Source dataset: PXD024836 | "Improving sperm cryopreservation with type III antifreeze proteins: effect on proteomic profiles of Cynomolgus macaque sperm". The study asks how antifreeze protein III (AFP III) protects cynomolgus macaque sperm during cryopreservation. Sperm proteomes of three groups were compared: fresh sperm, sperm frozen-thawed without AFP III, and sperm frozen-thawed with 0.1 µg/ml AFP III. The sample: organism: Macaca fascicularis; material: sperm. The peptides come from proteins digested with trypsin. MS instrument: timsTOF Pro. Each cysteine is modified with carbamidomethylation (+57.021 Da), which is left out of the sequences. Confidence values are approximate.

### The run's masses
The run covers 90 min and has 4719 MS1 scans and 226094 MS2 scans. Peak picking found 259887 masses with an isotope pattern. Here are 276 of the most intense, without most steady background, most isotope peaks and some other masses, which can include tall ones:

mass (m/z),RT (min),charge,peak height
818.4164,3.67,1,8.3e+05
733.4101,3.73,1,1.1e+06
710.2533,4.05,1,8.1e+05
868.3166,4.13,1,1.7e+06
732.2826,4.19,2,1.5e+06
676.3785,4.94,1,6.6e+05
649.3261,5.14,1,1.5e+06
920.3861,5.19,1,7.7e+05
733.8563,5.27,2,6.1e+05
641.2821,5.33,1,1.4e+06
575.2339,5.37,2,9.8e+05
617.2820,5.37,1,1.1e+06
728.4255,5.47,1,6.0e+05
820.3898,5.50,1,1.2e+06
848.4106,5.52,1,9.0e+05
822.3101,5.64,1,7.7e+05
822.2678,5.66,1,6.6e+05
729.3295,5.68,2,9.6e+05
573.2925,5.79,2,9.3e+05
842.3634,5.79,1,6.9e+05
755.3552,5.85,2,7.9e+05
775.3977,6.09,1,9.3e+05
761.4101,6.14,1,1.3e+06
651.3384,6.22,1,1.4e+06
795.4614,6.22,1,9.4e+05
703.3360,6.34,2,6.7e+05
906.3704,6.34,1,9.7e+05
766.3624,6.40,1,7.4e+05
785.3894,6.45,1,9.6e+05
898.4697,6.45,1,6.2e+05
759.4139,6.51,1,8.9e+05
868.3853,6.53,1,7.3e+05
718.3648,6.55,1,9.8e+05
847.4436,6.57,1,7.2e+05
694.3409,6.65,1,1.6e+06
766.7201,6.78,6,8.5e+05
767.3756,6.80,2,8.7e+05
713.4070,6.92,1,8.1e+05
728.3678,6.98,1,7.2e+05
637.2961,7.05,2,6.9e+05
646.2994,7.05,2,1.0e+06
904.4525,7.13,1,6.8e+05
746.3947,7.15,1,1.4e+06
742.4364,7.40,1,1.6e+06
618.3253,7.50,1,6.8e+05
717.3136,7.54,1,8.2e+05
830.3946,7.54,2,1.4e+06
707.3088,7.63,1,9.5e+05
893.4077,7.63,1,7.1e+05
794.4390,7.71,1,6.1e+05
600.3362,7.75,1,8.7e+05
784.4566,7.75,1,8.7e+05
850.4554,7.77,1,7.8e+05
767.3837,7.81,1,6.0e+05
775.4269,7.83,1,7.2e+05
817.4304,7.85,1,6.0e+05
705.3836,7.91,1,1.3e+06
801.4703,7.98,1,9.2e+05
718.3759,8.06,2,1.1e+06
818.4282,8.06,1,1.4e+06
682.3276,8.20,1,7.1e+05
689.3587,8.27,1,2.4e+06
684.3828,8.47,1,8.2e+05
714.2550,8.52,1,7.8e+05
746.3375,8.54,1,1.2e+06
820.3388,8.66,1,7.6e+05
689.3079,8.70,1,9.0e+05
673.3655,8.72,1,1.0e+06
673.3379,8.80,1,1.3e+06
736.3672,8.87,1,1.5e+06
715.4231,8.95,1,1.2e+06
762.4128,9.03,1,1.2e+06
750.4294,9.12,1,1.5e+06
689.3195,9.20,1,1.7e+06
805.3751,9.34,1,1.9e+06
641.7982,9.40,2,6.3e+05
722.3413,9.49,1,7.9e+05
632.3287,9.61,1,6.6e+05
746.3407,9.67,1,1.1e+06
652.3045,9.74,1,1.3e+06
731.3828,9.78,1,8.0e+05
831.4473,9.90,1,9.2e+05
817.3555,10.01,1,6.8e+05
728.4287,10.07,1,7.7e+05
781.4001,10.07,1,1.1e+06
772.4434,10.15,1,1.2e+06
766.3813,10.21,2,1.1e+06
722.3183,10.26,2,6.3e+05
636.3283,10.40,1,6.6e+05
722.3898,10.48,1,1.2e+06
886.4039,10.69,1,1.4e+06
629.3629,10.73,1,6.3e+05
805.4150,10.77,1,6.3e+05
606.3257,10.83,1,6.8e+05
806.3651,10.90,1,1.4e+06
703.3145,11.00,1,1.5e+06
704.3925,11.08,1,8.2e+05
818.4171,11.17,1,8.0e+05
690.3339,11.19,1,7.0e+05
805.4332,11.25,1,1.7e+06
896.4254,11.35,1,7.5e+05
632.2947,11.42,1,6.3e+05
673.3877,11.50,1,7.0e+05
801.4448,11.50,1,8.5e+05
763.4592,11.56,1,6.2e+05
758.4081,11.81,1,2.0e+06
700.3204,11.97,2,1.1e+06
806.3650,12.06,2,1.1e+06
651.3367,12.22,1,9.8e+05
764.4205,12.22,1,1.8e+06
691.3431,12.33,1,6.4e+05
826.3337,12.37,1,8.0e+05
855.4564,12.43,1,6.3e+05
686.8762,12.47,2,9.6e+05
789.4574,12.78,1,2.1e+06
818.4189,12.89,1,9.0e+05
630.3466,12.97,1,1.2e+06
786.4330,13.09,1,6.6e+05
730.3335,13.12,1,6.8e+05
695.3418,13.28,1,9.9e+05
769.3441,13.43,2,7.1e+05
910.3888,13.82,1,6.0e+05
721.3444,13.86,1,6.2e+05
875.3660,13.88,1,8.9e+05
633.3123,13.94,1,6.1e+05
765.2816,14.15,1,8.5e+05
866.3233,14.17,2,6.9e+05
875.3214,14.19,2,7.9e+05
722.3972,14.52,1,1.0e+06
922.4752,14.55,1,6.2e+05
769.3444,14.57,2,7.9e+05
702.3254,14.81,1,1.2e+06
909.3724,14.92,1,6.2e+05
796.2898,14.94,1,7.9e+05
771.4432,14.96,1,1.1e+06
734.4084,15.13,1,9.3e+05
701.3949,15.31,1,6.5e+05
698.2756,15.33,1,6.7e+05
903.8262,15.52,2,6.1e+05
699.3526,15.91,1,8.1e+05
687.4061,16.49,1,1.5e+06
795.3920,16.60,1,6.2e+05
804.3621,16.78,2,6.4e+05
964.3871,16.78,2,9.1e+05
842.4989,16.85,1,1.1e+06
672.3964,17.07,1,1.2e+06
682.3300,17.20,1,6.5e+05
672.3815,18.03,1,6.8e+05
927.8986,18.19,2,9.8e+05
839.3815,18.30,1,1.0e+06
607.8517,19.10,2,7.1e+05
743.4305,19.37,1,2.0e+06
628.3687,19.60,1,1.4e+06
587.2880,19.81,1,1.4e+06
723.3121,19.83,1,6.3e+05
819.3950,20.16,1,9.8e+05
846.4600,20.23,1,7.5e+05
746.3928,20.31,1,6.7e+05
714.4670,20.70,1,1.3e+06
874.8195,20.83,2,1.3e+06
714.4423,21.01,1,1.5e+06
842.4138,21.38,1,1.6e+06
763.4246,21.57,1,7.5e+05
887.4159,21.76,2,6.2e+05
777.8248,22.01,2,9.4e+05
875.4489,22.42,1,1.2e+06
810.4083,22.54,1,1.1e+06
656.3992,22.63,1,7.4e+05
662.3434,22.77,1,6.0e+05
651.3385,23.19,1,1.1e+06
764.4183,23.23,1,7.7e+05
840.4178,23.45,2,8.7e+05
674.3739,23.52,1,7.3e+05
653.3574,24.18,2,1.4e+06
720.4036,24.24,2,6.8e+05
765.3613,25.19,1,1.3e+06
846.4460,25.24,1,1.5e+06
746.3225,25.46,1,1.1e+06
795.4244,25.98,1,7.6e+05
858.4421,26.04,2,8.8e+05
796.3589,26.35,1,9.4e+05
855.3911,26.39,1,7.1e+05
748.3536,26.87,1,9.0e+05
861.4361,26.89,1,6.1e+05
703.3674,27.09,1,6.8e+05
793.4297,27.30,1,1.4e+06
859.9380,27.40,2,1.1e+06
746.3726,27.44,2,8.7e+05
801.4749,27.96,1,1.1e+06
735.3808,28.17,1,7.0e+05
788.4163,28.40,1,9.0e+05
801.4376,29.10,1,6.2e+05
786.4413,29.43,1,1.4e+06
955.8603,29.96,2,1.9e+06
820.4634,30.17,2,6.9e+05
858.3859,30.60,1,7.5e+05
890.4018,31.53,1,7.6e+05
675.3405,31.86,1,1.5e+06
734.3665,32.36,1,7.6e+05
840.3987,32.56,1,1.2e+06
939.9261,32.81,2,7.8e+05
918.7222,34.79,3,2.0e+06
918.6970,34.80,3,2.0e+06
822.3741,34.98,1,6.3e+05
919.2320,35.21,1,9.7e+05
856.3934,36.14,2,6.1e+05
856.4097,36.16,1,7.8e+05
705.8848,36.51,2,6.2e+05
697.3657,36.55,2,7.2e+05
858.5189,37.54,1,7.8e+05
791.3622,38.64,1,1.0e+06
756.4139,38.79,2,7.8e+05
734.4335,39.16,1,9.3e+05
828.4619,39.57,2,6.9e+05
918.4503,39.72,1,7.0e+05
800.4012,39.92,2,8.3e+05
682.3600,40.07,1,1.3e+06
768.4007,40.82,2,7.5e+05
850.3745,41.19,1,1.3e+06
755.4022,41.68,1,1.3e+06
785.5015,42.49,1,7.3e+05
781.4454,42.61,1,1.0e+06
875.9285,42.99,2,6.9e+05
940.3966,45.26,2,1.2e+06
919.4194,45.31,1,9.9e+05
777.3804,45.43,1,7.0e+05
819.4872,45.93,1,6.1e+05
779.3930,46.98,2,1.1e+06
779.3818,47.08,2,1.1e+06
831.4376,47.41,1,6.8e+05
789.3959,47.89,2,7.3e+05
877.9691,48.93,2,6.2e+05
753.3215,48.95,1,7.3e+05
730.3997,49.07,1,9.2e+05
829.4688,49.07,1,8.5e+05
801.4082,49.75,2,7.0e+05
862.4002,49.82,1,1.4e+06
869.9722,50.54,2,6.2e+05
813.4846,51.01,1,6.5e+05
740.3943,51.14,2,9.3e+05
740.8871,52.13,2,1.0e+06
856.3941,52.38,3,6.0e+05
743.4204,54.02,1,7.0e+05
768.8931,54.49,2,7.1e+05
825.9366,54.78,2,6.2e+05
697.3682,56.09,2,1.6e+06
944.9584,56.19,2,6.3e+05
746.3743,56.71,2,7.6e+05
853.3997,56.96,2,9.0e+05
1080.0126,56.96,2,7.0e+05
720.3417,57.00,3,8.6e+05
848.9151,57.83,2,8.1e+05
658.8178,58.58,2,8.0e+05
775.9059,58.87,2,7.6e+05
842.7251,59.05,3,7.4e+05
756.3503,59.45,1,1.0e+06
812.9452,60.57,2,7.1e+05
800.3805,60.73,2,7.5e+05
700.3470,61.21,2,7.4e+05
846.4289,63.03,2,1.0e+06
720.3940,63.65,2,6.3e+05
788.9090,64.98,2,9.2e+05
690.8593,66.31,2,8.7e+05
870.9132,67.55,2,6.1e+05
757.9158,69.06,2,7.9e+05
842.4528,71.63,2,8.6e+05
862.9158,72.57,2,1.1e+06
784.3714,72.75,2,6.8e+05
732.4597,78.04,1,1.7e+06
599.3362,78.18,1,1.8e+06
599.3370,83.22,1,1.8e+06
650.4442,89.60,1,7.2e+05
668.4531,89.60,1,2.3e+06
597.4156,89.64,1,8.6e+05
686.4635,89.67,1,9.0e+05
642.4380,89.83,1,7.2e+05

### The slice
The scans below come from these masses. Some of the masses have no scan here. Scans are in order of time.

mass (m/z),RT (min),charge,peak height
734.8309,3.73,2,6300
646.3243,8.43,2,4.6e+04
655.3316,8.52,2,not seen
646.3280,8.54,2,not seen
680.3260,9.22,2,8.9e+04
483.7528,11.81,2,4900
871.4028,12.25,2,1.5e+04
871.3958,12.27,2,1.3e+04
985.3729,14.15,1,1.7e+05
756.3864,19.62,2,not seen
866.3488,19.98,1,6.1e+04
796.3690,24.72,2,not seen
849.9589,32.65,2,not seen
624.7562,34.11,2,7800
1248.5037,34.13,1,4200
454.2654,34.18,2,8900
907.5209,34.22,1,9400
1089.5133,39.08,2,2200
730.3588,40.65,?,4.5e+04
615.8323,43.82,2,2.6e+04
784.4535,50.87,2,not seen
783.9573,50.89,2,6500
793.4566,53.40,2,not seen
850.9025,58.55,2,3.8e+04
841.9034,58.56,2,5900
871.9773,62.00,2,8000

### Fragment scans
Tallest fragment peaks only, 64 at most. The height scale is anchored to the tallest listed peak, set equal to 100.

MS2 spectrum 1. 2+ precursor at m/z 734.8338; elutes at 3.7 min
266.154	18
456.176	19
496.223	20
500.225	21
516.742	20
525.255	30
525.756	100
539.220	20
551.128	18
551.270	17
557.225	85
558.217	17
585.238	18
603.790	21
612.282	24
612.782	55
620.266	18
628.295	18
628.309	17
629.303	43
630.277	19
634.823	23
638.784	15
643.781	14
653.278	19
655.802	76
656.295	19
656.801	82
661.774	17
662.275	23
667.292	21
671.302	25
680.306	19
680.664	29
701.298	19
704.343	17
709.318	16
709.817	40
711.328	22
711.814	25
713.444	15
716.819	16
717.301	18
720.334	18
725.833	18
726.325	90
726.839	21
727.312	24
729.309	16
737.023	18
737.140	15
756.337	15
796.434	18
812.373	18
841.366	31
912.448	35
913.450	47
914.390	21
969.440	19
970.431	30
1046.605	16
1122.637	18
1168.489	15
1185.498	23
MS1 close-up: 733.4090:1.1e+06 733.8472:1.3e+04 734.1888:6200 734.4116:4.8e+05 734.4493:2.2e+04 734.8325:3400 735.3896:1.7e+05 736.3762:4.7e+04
Explained peaks: y9-NH3^2 at 516.742; y9^2 at 525.255; b6-H2O at 539.220; b6 at 557.225; y11^2 at 612.282; y5 at 628.309; b13-NH3^2 at 653.278; y12^2 at 655.802; b13^2 at 661.774; b13^2+i at 662.275; prec-H2O^2 at 725.833; prec-NH3^2 at 726.325; b9 at 841.366; y8 at 912.448; b10 at 969.440; b12-NH3 at 1168.489; b12 at 1185.498
Ranking:
  SASSSHGNIQESHK, 99%

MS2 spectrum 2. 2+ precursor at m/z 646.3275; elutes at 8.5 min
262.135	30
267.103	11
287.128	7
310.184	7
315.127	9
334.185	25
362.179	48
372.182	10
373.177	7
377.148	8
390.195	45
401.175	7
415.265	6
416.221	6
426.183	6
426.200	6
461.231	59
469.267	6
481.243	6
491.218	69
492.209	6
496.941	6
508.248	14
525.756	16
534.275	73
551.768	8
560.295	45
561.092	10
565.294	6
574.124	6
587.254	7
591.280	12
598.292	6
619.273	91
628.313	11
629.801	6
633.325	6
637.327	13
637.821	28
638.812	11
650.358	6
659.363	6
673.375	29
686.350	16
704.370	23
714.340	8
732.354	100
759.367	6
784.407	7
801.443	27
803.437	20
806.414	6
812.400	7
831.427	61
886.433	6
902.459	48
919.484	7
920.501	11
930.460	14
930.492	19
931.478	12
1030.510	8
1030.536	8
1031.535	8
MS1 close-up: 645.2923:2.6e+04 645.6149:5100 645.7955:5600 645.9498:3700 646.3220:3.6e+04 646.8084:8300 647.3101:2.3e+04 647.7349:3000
Explained peaks: y2 at 262.135; AQD internal at 315.127; a3 at 334.185; b3 at 362.179; y3-H2O at 372.182; y3-NH3 at 373.177; y3 at 390.195; b7^2 at 416.221; y4 at 461.231; b4 at 491.218; LHEQ internal at 508.248; y9-NH3^2 at 525.756; y9^2 at 534.275; y5 at 560.295; a5 at 591.280; b5 at 619.273; prec-H2O^2 at 637.327; prec-NH3^2 at 637.821; y6 at 673.375; a6 at 704.370; b6-H2O at 714.340; b6 at 732.354; y7-NH3 at 784.407; y7 at 801.443; a7 at 803.437; b7 at 831.427; b8 at 902.459; y8 at 930.492; b9 at 1030.536; b9+i at 1031.535
Ranking:
  (pyro)-ELHEQLVAQDK, 75%

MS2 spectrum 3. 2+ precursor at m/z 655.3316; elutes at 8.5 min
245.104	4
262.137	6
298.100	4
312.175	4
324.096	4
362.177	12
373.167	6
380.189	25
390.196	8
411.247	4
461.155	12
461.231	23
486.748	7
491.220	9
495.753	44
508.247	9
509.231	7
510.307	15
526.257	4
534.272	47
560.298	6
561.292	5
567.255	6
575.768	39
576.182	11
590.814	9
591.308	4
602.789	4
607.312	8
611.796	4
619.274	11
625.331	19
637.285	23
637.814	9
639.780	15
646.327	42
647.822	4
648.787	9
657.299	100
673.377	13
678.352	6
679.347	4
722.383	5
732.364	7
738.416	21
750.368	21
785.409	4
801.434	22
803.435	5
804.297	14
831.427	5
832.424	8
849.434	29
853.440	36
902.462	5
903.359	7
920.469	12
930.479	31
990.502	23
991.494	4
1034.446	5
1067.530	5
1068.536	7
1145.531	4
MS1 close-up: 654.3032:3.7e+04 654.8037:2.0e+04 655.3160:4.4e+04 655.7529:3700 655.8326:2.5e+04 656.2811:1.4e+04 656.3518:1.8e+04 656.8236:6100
Explained peaks: y2 at 262.137; b3-H2O at 362.177; y3-NH3 at 373.167; b3 at 380.189; y3 at 390.196; y4 at 461.231; b4-H2O at 491.220; LHEQ internal at 508.247; b4 at 509.231; y9^2 at 534.272; y5 at 560.298; y10^2 at 590.814; b5-H2O at 619.274; b5 at 637.285; prec-H2O^2 at 646.327; y6 at 673.377; b6-H2O at 732.364; b6 at 750.368; y7 at 801.434; b7-H2O at 831.427; b7 at 849.434; b8-H2O at 902.462; b8 at 920.469; y8 at 930.479; y9 at 1067.530; b10-H2O at 1145.531
Ranking:
  ELHEQLVAQDK, 99%

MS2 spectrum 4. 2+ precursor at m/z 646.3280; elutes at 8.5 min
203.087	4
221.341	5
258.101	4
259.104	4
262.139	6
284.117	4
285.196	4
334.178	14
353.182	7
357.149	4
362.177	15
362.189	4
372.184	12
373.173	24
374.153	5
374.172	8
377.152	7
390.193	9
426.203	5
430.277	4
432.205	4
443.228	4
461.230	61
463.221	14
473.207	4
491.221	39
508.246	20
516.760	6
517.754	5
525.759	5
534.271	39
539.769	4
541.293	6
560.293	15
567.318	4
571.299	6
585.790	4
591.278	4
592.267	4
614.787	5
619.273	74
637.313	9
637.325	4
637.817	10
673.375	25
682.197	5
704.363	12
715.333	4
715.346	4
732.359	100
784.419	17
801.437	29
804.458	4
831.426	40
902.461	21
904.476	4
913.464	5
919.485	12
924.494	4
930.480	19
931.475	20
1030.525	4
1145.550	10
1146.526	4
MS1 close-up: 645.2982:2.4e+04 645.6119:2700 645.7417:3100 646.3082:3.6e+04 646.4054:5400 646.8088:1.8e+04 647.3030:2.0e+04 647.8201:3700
Relative to scan 3, this peptide measures about 18.01 Da lighter. Recurring here: that scan's y2, y3, y4, y5, y6, y7, y8 and y9^2. Moved by the same mass: scan 3's b3 to 362.177, b4 to 491.221, b5 to 619.273, b6 to 732.359, b7 to 831.426.
Explained peaks: y2 at 262.139; a3 at 334.178; b3 at 362.177; y3-H2O at 372.184; y3-NH3 at 373.173; y3 at 390.193; y4 at 461.230; a4 at 463.221; b4-H2O at 473.207; b4 at 491.221; LHEQ internal at 508.246; y9-NH3^2 at 525.759; y9^2 at 534.271; y5 at 560.293; a5 at 591.278; b5 at 619.273; prec-H2O^2 at 637.325; prec-NH3^2 at 637.817; y6 at 673.375; a6 at 704.363; b6-NH3 at 715.333; b6 at 732.359; y7-NH3 at 784.419; y7 at 801.437; b7 at 831.426; b8 at 902.461; y8-NH3 at 913.464; y8 at 930.480; b9 at 1030.525; b10 at 1145.550
Ranking:
  (pyro)-ELHEQLVAQDK, 75%

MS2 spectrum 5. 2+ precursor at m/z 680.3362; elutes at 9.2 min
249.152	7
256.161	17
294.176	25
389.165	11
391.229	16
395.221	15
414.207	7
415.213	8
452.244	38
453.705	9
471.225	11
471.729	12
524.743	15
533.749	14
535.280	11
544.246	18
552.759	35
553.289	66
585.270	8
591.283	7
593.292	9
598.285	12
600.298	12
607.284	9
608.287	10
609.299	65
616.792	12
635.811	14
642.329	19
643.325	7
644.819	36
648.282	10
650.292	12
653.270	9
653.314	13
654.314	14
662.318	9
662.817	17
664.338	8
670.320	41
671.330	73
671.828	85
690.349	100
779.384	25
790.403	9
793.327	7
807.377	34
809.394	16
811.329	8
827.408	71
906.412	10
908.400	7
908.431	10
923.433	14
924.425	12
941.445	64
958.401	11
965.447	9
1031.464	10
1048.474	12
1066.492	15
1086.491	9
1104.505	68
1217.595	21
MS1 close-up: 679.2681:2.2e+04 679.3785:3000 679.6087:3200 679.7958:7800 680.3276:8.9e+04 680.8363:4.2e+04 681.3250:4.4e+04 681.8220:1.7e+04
Explained peaks: b3 at 256.161; y2 at 294.176; NHH internal at 389.165; y3 at 395.221; y7^2 at 414.207; y4 at 452.244; y8^2 at 471.225; y8^2+i at 471.729; b10-H2O^2 at 524.743; b10^2 at 533.749; y5-H2O at 535.280; y9-NH3^2 at 544.246; y9^2 at 552.759; y5 at 553.289; b11-H2O^2 at 598.285; y10-H2O^2 at 600.298; b11^2 at 607.284; y10^2 at 609.299; y11-H2O^2 at 635.811; a6 at 642.329; y11^2 at 644.819; b6 at 670.320; prec-H2O^2 at 671.330; prec-NH3^2 at 671.828; y6 at 690.349; a7 at 779.384; b7 at 807.377; y7-H2O at 809.394; y7 at 827.408; b8 at 908.431; y8-H2O at 923.433; y8-NH3 at 924.425; y8 at 941.445; b9 at 965.447; b10-H2O at 1048.474; b10 at 1066.492; y9-H2O at 1086.491; y9 at 1104.505; y10 at 1217.595
Ranking:
  AALYNHHTGTFK, 99%

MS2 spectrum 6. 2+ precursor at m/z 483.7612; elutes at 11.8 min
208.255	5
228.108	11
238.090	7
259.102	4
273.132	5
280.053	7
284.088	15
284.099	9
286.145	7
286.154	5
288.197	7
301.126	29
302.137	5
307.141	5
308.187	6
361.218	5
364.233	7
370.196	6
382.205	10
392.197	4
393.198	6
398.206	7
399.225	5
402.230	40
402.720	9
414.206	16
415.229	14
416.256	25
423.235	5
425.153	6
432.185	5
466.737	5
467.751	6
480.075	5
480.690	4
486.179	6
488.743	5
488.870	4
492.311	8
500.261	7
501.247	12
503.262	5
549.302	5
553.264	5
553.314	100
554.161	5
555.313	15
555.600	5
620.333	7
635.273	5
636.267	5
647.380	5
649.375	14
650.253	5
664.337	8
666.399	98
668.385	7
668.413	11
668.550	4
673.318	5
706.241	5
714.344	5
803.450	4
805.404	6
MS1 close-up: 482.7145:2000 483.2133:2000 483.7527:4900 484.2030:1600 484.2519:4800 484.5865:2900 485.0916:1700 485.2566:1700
Explained peaks: a2 at 273.132; y2-NH3 at 286.145; b2 at 301.126; y3-NH3 at 399.225; y6^2 at 402.230; b3 at 414.206; y3 at 416.256; y4 at 553.314; y5-NH3 at 649.375; y5 at 666.399; y6 at 803.450
Ranking:
  YHLHLQR, 95%

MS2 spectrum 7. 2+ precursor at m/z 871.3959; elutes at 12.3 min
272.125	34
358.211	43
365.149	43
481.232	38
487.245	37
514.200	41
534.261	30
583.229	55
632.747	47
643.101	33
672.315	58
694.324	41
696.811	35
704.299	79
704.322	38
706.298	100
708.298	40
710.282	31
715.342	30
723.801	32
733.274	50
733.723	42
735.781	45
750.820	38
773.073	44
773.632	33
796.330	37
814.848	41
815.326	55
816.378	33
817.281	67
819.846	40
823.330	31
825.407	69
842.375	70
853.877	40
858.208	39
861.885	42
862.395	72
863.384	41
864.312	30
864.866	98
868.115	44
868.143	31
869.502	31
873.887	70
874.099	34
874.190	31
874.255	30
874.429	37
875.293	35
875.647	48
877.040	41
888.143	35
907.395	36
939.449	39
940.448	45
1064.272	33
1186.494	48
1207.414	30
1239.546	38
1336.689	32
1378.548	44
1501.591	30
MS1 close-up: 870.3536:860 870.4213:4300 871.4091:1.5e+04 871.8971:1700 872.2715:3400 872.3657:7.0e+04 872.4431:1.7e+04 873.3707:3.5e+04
Explained peaks: b6 at 672.315; y13^2 at 750.820; y7 at 825.407; prec-H2O^2 at 862.395; y8 at 939.449; y8+i at 940.448; y11-NH3 at 1239.546; b12-NH3 at 1378.548
Ranking:
  IKDEADMNNYNSSIK, 90%

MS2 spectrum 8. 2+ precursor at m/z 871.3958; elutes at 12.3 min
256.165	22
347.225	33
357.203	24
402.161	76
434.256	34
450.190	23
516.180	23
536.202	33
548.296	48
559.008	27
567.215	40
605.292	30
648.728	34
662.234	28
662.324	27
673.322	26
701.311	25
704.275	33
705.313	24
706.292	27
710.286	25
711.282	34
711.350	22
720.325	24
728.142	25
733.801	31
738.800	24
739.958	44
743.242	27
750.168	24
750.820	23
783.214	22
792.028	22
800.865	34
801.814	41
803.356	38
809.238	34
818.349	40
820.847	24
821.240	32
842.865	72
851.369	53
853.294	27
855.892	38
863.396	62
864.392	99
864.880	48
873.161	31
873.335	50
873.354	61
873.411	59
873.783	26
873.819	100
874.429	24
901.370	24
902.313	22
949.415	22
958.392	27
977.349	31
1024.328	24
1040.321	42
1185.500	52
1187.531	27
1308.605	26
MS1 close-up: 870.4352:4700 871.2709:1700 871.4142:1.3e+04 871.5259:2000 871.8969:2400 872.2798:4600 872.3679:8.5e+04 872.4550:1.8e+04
Explained peaks: y3 at 347.225; b3 at 357.203; y4 at 434.256; b8-H2O^2 at 450.190; y5 at 548.296; y6 at 711.350; y13^2 at 750.820; b7 at 803.356; y10 at 1185.500
Ranking:
  IKDEADMNNYNSSIK, 90%

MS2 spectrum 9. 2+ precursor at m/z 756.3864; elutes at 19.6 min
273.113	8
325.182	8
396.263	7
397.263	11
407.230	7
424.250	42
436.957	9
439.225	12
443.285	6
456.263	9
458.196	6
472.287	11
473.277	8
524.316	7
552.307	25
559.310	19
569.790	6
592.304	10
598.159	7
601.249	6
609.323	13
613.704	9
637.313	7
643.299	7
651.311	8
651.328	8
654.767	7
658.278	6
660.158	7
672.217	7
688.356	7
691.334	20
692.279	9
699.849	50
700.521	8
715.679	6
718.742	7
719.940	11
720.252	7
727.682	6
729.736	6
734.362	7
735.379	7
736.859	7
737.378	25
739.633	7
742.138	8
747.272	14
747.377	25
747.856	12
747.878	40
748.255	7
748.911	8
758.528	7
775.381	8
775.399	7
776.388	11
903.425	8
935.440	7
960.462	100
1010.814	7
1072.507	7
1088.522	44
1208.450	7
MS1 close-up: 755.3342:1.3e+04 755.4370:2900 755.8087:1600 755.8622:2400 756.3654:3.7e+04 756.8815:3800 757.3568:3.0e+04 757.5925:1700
Explained peaks: b3 at 325.182; b4-NH3 at 407.230; b4 at 424.250; PNVQ internal at 439.225; y4 at 472.287; a5 at 524.316; b5 at 552.307; y5 at 559.310; b6-NH3 at 592.304; b6 at 609.323; y12^2 at 651.328; y6 at 688.356; y13-NH3^2 at 691.334; y13^2 at 699.849; b7 at 737.378; prec-H2O^2 at 747.377; prec-NH3^2 at 747.878; y7 at 775.399; b9-H2O at 935.440; y9 at 960.462; y10 at 1088.522
Ranking:
  LPNVQGQSESPSIR, 99%

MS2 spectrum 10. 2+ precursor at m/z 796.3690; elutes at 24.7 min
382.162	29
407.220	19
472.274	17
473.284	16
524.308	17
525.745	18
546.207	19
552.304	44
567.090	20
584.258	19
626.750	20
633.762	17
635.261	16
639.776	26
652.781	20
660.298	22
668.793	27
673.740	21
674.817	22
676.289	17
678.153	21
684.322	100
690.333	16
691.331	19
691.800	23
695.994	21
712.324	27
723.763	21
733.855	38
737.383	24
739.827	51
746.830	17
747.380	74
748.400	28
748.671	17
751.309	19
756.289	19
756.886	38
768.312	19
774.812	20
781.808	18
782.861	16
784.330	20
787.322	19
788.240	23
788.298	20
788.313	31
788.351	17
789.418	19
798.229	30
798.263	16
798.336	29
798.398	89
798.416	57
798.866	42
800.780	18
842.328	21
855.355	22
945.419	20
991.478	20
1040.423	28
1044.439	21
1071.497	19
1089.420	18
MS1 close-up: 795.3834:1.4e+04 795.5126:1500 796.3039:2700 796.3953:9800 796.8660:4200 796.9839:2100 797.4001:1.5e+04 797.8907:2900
Explained peaks: none made
Ranking: unidentified

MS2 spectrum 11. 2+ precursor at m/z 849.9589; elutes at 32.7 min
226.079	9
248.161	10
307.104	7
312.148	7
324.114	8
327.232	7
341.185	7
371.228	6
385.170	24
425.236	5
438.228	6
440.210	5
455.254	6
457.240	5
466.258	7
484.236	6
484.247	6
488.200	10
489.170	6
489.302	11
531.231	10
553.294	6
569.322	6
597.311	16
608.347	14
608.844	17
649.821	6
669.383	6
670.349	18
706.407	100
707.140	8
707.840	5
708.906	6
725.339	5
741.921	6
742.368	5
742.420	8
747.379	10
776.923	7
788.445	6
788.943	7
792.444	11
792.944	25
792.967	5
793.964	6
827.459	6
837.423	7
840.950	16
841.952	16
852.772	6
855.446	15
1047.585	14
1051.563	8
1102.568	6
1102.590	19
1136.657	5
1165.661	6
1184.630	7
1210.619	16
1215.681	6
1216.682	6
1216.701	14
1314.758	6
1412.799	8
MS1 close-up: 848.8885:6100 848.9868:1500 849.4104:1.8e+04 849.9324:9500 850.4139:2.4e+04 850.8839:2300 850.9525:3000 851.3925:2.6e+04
Explained peaks: y2 at 248.161; LKE internal at 371.228; b4 at 385.170; b5 at 484.236; y4 at 489.302; b12-NH3^2 at 597.311; y11^2 at 608.347; y11^2+i at 608.844; y13^2 at 706.407; y14^2 at 741.921; y14^2+i at 742.420; y6 at 747.379; b15^2 at 776.923; y15^2 at 792.444; prec-H2O^2 at 840.950; y10 at 1102.590; b12 at 1210.619; y11 at 1215.681; y11+i at 1216.682; y12 at 1314.758
Ranking:
  DTAPVLGGLKEEQITK, 99%

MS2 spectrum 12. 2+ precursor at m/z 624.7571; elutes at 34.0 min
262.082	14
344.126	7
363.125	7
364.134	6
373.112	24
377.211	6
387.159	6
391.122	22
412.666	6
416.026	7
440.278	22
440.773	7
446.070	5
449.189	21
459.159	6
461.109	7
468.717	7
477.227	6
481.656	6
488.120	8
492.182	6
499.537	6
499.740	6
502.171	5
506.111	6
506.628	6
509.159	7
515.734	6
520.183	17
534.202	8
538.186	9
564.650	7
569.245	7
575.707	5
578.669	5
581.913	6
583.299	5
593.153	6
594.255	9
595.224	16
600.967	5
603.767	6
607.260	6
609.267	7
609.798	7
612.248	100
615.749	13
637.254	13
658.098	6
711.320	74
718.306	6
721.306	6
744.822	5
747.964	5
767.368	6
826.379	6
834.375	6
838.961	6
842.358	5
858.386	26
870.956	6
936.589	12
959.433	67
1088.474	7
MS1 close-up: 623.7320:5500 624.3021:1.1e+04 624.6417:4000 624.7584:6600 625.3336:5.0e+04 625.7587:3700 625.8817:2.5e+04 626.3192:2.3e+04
Explained peaks: a2 at 262.082; a3 at 363.125; b3-H2O at 373.112; b3 at 391.122; y4 at 449.189; ETFV internal at 477.227; b4-H2O at 520.183; b4 at 538.186; y5-NH3 at 595.224; a5 at 609.267; y5 at 612.248; prec-H2O^2 at 615.749; b5 at 637.254; y6 at 711.320; y7 at 858.386; y8 at 959.433; y9 at 1088.474
Ranking:
  CETFVYGGCR, 99%

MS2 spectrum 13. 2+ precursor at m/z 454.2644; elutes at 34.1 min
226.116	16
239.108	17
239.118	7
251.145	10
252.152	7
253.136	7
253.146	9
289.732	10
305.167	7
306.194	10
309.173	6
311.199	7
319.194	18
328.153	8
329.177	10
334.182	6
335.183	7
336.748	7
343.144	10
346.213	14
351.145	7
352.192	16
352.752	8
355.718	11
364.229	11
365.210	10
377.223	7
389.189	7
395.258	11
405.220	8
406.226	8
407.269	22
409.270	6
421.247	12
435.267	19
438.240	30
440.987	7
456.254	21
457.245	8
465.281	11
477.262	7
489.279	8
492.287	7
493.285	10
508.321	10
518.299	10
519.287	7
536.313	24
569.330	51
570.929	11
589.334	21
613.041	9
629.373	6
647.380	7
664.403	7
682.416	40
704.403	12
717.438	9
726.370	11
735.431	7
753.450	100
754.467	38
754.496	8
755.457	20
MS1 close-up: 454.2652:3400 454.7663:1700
Explained peaks: b3 at 226.116; y3 at 319.194; IHT-H2O internal at 334.182; IHT internal at 352.192; LIH internal at 364.229; y7^2 at 377.223; PALI internal at 395.258; ALIH internal at 435.267; y4-H2O at 438.240; y4 at 456.254; y5 at 569.330; b6 at 589.334; y6-H2O at 664.403; y6 at 682.416; y7-H2O at 735.431; y7 at 753.450
Ranking:
  GPALIHTAK, 99%

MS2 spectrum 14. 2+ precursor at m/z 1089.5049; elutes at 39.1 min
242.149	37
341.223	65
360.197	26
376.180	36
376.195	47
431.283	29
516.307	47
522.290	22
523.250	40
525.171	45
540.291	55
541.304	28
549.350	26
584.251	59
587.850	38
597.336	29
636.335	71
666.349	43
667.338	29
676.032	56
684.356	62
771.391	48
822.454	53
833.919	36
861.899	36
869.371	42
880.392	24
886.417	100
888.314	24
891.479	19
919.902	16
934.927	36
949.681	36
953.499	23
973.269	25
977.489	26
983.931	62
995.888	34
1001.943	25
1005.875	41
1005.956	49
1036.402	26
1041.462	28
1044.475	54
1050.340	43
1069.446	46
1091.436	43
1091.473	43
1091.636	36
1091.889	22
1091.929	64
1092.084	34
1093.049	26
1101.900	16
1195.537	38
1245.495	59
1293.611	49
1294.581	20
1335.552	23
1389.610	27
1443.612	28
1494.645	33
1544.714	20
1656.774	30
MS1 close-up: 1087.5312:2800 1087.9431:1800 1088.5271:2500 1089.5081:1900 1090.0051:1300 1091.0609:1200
Explained peaks: b3 at 341.223; y3 at 376.195; b5-H2O at 522.290; y4 at 523.250; b6 at 597.336; y5 at 636.335; b7-H2O at 666.349; b7-NH3 at 667.338; b7 at 684.356; b8 at 771.391; y7 at 822.454; b9 at 886.417; y10 at 1195.537; y12-H2O at 1389.610; b14 at 1443.612; y13 at 1494.645
Ranking:
  VLQAQGSSDPEDESVLFSNR, 99%

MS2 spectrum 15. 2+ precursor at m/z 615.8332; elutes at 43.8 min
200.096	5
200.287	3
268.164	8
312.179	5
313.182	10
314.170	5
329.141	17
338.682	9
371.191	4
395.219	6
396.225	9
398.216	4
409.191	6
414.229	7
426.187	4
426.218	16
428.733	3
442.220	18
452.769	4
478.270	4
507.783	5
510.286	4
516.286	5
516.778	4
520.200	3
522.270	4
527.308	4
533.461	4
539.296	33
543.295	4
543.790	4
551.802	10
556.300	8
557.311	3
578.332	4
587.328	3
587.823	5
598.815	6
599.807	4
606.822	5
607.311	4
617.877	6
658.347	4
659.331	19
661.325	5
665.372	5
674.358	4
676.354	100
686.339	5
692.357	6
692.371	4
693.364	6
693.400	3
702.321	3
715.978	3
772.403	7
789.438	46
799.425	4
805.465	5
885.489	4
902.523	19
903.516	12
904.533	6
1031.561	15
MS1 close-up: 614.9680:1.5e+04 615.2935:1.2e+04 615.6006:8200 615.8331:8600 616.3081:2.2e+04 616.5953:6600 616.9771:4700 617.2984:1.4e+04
Explained peaks: y2 at 312.179; AEL internal at 314.170; b4 at 329.141; y5^2 at 338.682; y6^2 at 395.219; y3-NH3 at 409.191; a5 at 414.229; y3 at 426.218; b5 at 442.220; IHLN internal at 478.270; y8-NH3^2 at 507.783; y8^2 at 516.286; y4-NH3 at 522.270; y4 at 539.296; y9-NH3^2 at 543.295; y9^2 at 551.802; y10^2 at 587.328; prec-H2O^2 at 606.822; prec-NH3^2 at 607.311; y5-NH3 at 659.331; b7-H2O at 674.358; y5 at 676.354; b7 at 692.371; y6-NH3 at 772.403; y6 at 789.438; b8 at 805.465; y7-NH3 at 885.489; y7 at 902.523; y8 at 1031.561
Ranking:
  GAAELIHLNHR, 99%

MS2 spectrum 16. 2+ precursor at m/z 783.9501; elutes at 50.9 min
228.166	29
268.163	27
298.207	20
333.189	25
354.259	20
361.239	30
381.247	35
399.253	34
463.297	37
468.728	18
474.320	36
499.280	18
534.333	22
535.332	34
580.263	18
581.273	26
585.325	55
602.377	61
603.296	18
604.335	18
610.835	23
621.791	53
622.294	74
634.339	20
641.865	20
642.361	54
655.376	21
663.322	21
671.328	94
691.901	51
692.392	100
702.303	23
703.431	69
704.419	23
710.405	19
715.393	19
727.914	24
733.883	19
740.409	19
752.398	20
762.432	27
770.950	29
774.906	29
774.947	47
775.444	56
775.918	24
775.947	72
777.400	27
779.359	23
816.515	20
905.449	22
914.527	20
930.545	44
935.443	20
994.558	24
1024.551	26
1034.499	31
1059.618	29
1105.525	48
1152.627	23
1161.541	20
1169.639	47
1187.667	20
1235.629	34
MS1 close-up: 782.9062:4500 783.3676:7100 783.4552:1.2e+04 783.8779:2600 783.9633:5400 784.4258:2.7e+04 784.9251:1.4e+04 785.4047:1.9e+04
Explained peaks: b3 at 268.163; y3 at 361.239; b4 at 381.247; y4 at 474.320; y10-NH3^2 at 585.325; y5 at 602.377; y11-NH3^2 at 641.865; y12^2 at 691.901; y6 at 703.431; prec-H2O^2 at 774.947; prec-NH3^2 at 775.444; prec-NH3^2+i at 775.947; y7 at 816.515; y8 at 930.545; y10-NH3 at 1169.639
Ranking:
  LAT(-h2o)IQQNLTQLTLK, 85%

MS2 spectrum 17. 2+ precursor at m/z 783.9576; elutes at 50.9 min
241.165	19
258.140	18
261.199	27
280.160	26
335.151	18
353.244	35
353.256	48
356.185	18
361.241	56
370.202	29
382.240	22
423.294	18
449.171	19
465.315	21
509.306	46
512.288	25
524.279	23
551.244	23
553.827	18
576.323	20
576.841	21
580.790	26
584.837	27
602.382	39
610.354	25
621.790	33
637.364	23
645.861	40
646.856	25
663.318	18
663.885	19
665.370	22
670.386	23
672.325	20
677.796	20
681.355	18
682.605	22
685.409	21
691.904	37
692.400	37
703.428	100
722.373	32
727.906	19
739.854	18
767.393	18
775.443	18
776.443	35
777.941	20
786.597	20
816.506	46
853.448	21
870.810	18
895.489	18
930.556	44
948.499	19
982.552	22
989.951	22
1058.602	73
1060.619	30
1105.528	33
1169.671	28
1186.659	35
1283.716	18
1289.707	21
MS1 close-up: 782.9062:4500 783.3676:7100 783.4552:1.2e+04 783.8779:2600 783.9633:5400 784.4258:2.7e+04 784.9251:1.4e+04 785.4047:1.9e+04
The same precursor as scan 16 and at about the same time. Recurring here: scan 16's y3, y5, y6, y7, y8 and y12^2.
Explained peaks: y3 at 361.241; b5 at 509.306; y10-H2O^2 at 584.837; y5 at 602.382; b6 at 637.364; y6-H2O at 685.409; y12^2 at 691.904; y12^2+i at 692.400; y6 at 703.428; prec-NH3^2 at 775.443; y7 at 816.506; y8 at 930.556; b9-NH3 at 948.499; y9 at 1058.602; y10-NH3 at 1169.671; y10 at 1186.659; b12-H2O at 1289.707
Ranking:
  LAT(-h2o)IQQNLTQLTLK, 85%

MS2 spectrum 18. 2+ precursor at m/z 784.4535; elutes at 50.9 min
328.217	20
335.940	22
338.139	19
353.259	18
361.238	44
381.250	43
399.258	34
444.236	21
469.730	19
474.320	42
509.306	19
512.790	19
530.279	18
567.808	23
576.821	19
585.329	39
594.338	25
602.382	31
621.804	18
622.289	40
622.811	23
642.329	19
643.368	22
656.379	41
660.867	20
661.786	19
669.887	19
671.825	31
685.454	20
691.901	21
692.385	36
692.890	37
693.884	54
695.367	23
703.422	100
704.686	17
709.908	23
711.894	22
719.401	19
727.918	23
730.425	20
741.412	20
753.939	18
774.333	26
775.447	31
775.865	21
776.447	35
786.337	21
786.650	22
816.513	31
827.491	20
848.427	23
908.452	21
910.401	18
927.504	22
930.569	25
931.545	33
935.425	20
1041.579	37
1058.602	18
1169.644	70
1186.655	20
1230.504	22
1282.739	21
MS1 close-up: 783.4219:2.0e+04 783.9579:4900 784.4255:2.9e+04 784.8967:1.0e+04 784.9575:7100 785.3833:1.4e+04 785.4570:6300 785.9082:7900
Explained peaks: y3 at 361.238; b4-H2O at 381.250; b4 at 399.258; y4 at 474.320; b5-H2O at 509.306; y9-NH3^2 at 512.790; y10-NH3^2 at 576.821; y10^2 at 585.329; y5 at 602.382; y12^2 at 692.385; y12^2+i at 692.890; y6 at 703.422; y13-NH3^2 at 719.401; y13^2 at 727.918; prec-H2O^2 at 775.447; y7 at 816.513; y8 at 930.569; y9 at 1041.579; y10 at 1169.644; y11 at 1282.739
Ranking:
  LATIQQ(-nh3)NLTQLTLK, 40%
  LATIQ(-nh3)QNLTQLTLK, 30%
  LATIQQN(-nh3)LTQLTLK, 5%

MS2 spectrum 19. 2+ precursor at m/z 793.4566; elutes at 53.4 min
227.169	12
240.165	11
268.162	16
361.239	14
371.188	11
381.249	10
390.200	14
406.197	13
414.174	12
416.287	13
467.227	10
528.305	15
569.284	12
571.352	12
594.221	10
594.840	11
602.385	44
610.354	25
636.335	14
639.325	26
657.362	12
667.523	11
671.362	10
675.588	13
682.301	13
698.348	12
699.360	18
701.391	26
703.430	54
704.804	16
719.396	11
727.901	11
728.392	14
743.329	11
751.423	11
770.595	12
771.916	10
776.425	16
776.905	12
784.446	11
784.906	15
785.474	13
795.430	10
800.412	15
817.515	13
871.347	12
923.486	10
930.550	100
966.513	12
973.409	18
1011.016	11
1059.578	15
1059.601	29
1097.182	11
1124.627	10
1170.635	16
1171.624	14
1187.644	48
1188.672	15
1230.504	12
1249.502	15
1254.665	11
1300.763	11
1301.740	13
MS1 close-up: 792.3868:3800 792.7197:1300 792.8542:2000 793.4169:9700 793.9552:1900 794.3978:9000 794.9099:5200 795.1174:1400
Relative to scan 17, this peptide measures about 19.00 Da heavier. Shared peaks include that scan's y3, y5, y6 and y8. Shifted by that mass, divided by the ion's charge: scan 17's y12^2 to 701.391.
Explained peaks: b3-H2O at 268.162; y3 at 361.239; IQQ(deam) internal at 371.188; b4-H2O at 381.249; y5 at 602.385; b6-NH3 at 639.325; y12^2 at 701.391; y6 at 703.430; y13-H2O^2 at 727.901; y13-NH3^2 at 728.392; prec-H2O^2 at 784.446; y8 at 930.550; b9-H2O at 966.513; y9 at 1059.601; y10-NH3 at 1170.635; y10 at 1187.644; y11 at 1300.763
Ranking:
  LATIQQ(deam)NLTQLTLK, 95%

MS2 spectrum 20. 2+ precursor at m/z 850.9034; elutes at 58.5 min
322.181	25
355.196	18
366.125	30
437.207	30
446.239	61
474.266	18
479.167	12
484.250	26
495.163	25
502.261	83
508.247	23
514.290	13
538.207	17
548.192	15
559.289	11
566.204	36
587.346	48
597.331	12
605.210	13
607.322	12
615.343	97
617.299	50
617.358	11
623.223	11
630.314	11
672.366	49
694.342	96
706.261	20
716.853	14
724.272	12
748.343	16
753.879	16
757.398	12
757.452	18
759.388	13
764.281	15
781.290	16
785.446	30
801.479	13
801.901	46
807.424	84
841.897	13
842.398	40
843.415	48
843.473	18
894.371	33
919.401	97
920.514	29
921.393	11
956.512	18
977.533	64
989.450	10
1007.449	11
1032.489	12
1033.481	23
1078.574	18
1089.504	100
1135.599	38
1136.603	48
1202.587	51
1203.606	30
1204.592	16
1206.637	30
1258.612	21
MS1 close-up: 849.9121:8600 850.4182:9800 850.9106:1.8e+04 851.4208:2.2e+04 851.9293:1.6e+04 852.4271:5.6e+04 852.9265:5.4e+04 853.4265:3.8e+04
Explained peaks: y2 at 322.181; b3 at 366.125; y3 at 437.207; b4 at 495.163; y4 at 508.247; a5 at 538.207; b5-H2O at 548.192; y11-H2O^2 at 559.289; b5 at 566.204; b6-H2O at 605.210; y5 at 607.322; b6 at 623.223; y6 at 694.342; b7-H2O at 706.261; y14-H2O^2 at 716.853; b7 at 724.272; b8 at 781.290; y7 at 807.424; prec-H2O^2 at 841.897; prec-NH3^2 at 842.398; b9 at 894.371; y8 at 920.514; y9 at 977.533; b10-H2O at 989.450; b10 at 1007.449; y10 at 1078.574; y11 at 1135.599; y11+i at 1136.603; y12 at 1206.637
Ranking:
  SYDEAGTGLLSVADFR, 99%

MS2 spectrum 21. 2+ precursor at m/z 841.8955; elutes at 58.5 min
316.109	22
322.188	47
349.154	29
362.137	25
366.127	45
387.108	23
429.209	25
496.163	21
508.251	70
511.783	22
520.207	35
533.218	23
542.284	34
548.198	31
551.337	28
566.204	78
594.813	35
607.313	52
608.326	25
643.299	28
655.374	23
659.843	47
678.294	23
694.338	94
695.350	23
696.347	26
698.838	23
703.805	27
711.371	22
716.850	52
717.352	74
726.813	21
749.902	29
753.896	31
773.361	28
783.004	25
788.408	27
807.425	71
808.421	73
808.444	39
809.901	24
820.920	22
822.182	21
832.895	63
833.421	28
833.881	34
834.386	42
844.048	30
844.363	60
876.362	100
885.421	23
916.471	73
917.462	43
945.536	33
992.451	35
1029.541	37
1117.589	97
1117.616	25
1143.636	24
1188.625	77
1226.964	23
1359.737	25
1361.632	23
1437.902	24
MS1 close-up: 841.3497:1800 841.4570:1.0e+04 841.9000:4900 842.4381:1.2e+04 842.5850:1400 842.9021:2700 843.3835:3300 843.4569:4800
Against scan 20, the neutral mass is about 18.02 Da lighter. Recurring here: that scan's b3, b5, y2, y4, y5, y6 and y7. Moved by the same mass: scan 20's b9 to 876.362, y11 to 1117.589, y12 to 1188.625.
Explained peaks: DEA internal at 316.109; y2 at 322.188; b3 at 366.127; y4 at 508.251; b5-H2O at 548.198; b5 at 566.204; y12^2 at 594.813; y5 at 607.313; y6 at 694.338; y14^2 at 716.850; y14^2+i at 717.352; y7 at 807.425; y7+i at 808.421; prec-H2O^2 at 832.895; b9 at 876.362; y11 at 1117.589; y12 at 1188.625; b14 at 1361.632
Ranking:
  SYDEAGT(-h2o)GLLSVADFR, 85%

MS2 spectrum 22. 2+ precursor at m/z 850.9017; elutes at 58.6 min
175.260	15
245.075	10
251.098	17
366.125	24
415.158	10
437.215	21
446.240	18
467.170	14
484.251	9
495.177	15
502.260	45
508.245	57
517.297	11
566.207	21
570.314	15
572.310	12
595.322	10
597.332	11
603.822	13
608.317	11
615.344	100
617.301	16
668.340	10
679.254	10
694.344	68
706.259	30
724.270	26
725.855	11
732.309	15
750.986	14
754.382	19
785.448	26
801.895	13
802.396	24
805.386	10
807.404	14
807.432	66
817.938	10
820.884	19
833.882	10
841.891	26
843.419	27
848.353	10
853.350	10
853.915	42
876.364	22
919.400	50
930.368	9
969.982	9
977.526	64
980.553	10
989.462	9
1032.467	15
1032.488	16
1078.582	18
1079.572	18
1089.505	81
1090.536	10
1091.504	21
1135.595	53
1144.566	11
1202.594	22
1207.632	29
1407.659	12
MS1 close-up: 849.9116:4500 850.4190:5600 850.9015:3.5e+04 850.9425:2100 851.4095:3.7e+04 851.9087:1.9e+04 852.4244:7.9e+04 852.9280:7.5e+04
Same precursor as scan 20 and at about the same time. Recurring here: that scan's b7, y3, y4, y6, y7, y9, y10 and y11.
Explained peaks: DE internal at 245.075; b2 at 251.098; b3 at 366.125; y3 at 437.215; a4 at 467.170; b4 at 495.177; y4 at 508.245; b5 at 566.207; y12^2 at 603.822; y13^2 at 668.340; y6 at 694.344; b7-H2O at 706.259; b7 at 724.270; y14^2 at 725.855; y15^2 at 807.404; y7 at 807.432; prec-H2O^2 at 841.891; b9-H2O at 876.364; y9 at 977.526; b10-H2O at 989.462; y10 at 1078.582; y11 at 1135.595
Ranking:
  SYDEAGTGLLSVADFR, 99%

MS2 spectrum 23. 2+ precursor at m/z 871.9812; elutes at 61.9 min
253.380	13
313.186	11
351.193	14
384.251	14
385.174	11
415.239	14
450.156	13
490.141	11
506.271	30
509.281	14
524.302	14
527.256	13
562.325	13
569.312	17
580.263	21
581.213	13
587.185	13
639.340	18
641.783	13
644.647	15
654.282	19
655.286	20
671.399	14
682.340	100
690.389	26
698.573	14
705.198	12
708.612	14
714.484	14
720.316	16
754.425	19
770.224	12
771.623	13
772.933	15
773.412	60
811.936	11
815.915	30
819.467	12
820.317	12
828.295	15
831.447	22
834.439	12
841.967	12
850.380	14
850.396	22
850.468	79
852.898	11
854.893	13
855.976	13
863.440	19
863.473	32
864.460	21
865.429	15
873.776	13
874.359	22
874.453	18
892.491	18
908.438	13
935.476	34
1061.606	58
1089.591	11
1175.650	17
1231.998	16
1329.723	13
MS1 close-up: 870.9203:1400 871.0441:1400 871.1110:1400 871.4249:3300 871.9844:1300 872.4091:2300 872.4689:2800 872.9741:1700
Explained peaks: b6 at 682.340; y6 at 754.425; y7-NH3 at 834.439; prec-NH3^2 at 863.473; b8 at 892.491; y9 at 1061.606; y10 at 1175.650; y11-NH3 at 1329.723
Ranking:
  IPDAK(carb)NPLPVFVYAR, 35%

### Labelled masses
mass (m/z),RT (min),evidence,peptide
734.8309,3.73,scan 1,SASSSHGNIQESHK
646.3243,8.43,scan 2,(pyro)-ELHEQLVAQDK (uncertain)
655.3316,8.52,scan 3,ELHEQLVAQDK
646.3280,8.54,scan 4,(pyro)-ELHEQLVAQDK (uncertain)
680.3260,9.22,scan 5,AALYNHHTGTFK
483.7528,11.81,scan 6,YHLHLQR
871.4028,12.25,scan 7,IKDEADMNNYNSSIK
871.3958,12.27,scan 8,IKDEADMNNYNSSIK
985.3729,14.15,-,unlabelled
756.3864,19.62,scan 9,LPNVQGQSESPSIR
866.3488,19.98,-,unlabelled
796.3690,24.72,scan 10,unlabelled
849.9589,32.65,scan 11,DTAPVLGGLKEEQITK
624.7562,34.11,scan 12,CETFVYGGCR
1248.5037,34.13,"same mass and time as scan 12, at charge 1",CETFVYGGCR
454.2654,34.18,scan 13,GPALIHTAK
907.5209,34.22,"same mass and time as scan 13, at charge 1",GPALIHTAK
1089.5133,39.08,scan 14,VLQAQGSSDPEDESVLFSNR
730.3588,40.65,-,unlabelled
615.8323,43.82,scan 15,GAAELIHLNHR
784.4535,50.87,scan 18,LATIQQ(-nh3)NLTQLTLK (only a guess)
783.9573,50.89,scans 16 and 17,LAT(-h2o)IQQNLTQLTLK
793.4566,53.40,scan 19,LATIQQ(deam)NLTQLTLK
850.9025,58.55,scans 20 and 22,SYDEAGTGLLSVADFR
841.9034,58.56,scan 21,SYDEAGT(-h2o)GLLSVADFR
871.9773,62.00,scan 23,IPDAK(carb)NPLPVFVYAR (only a guess)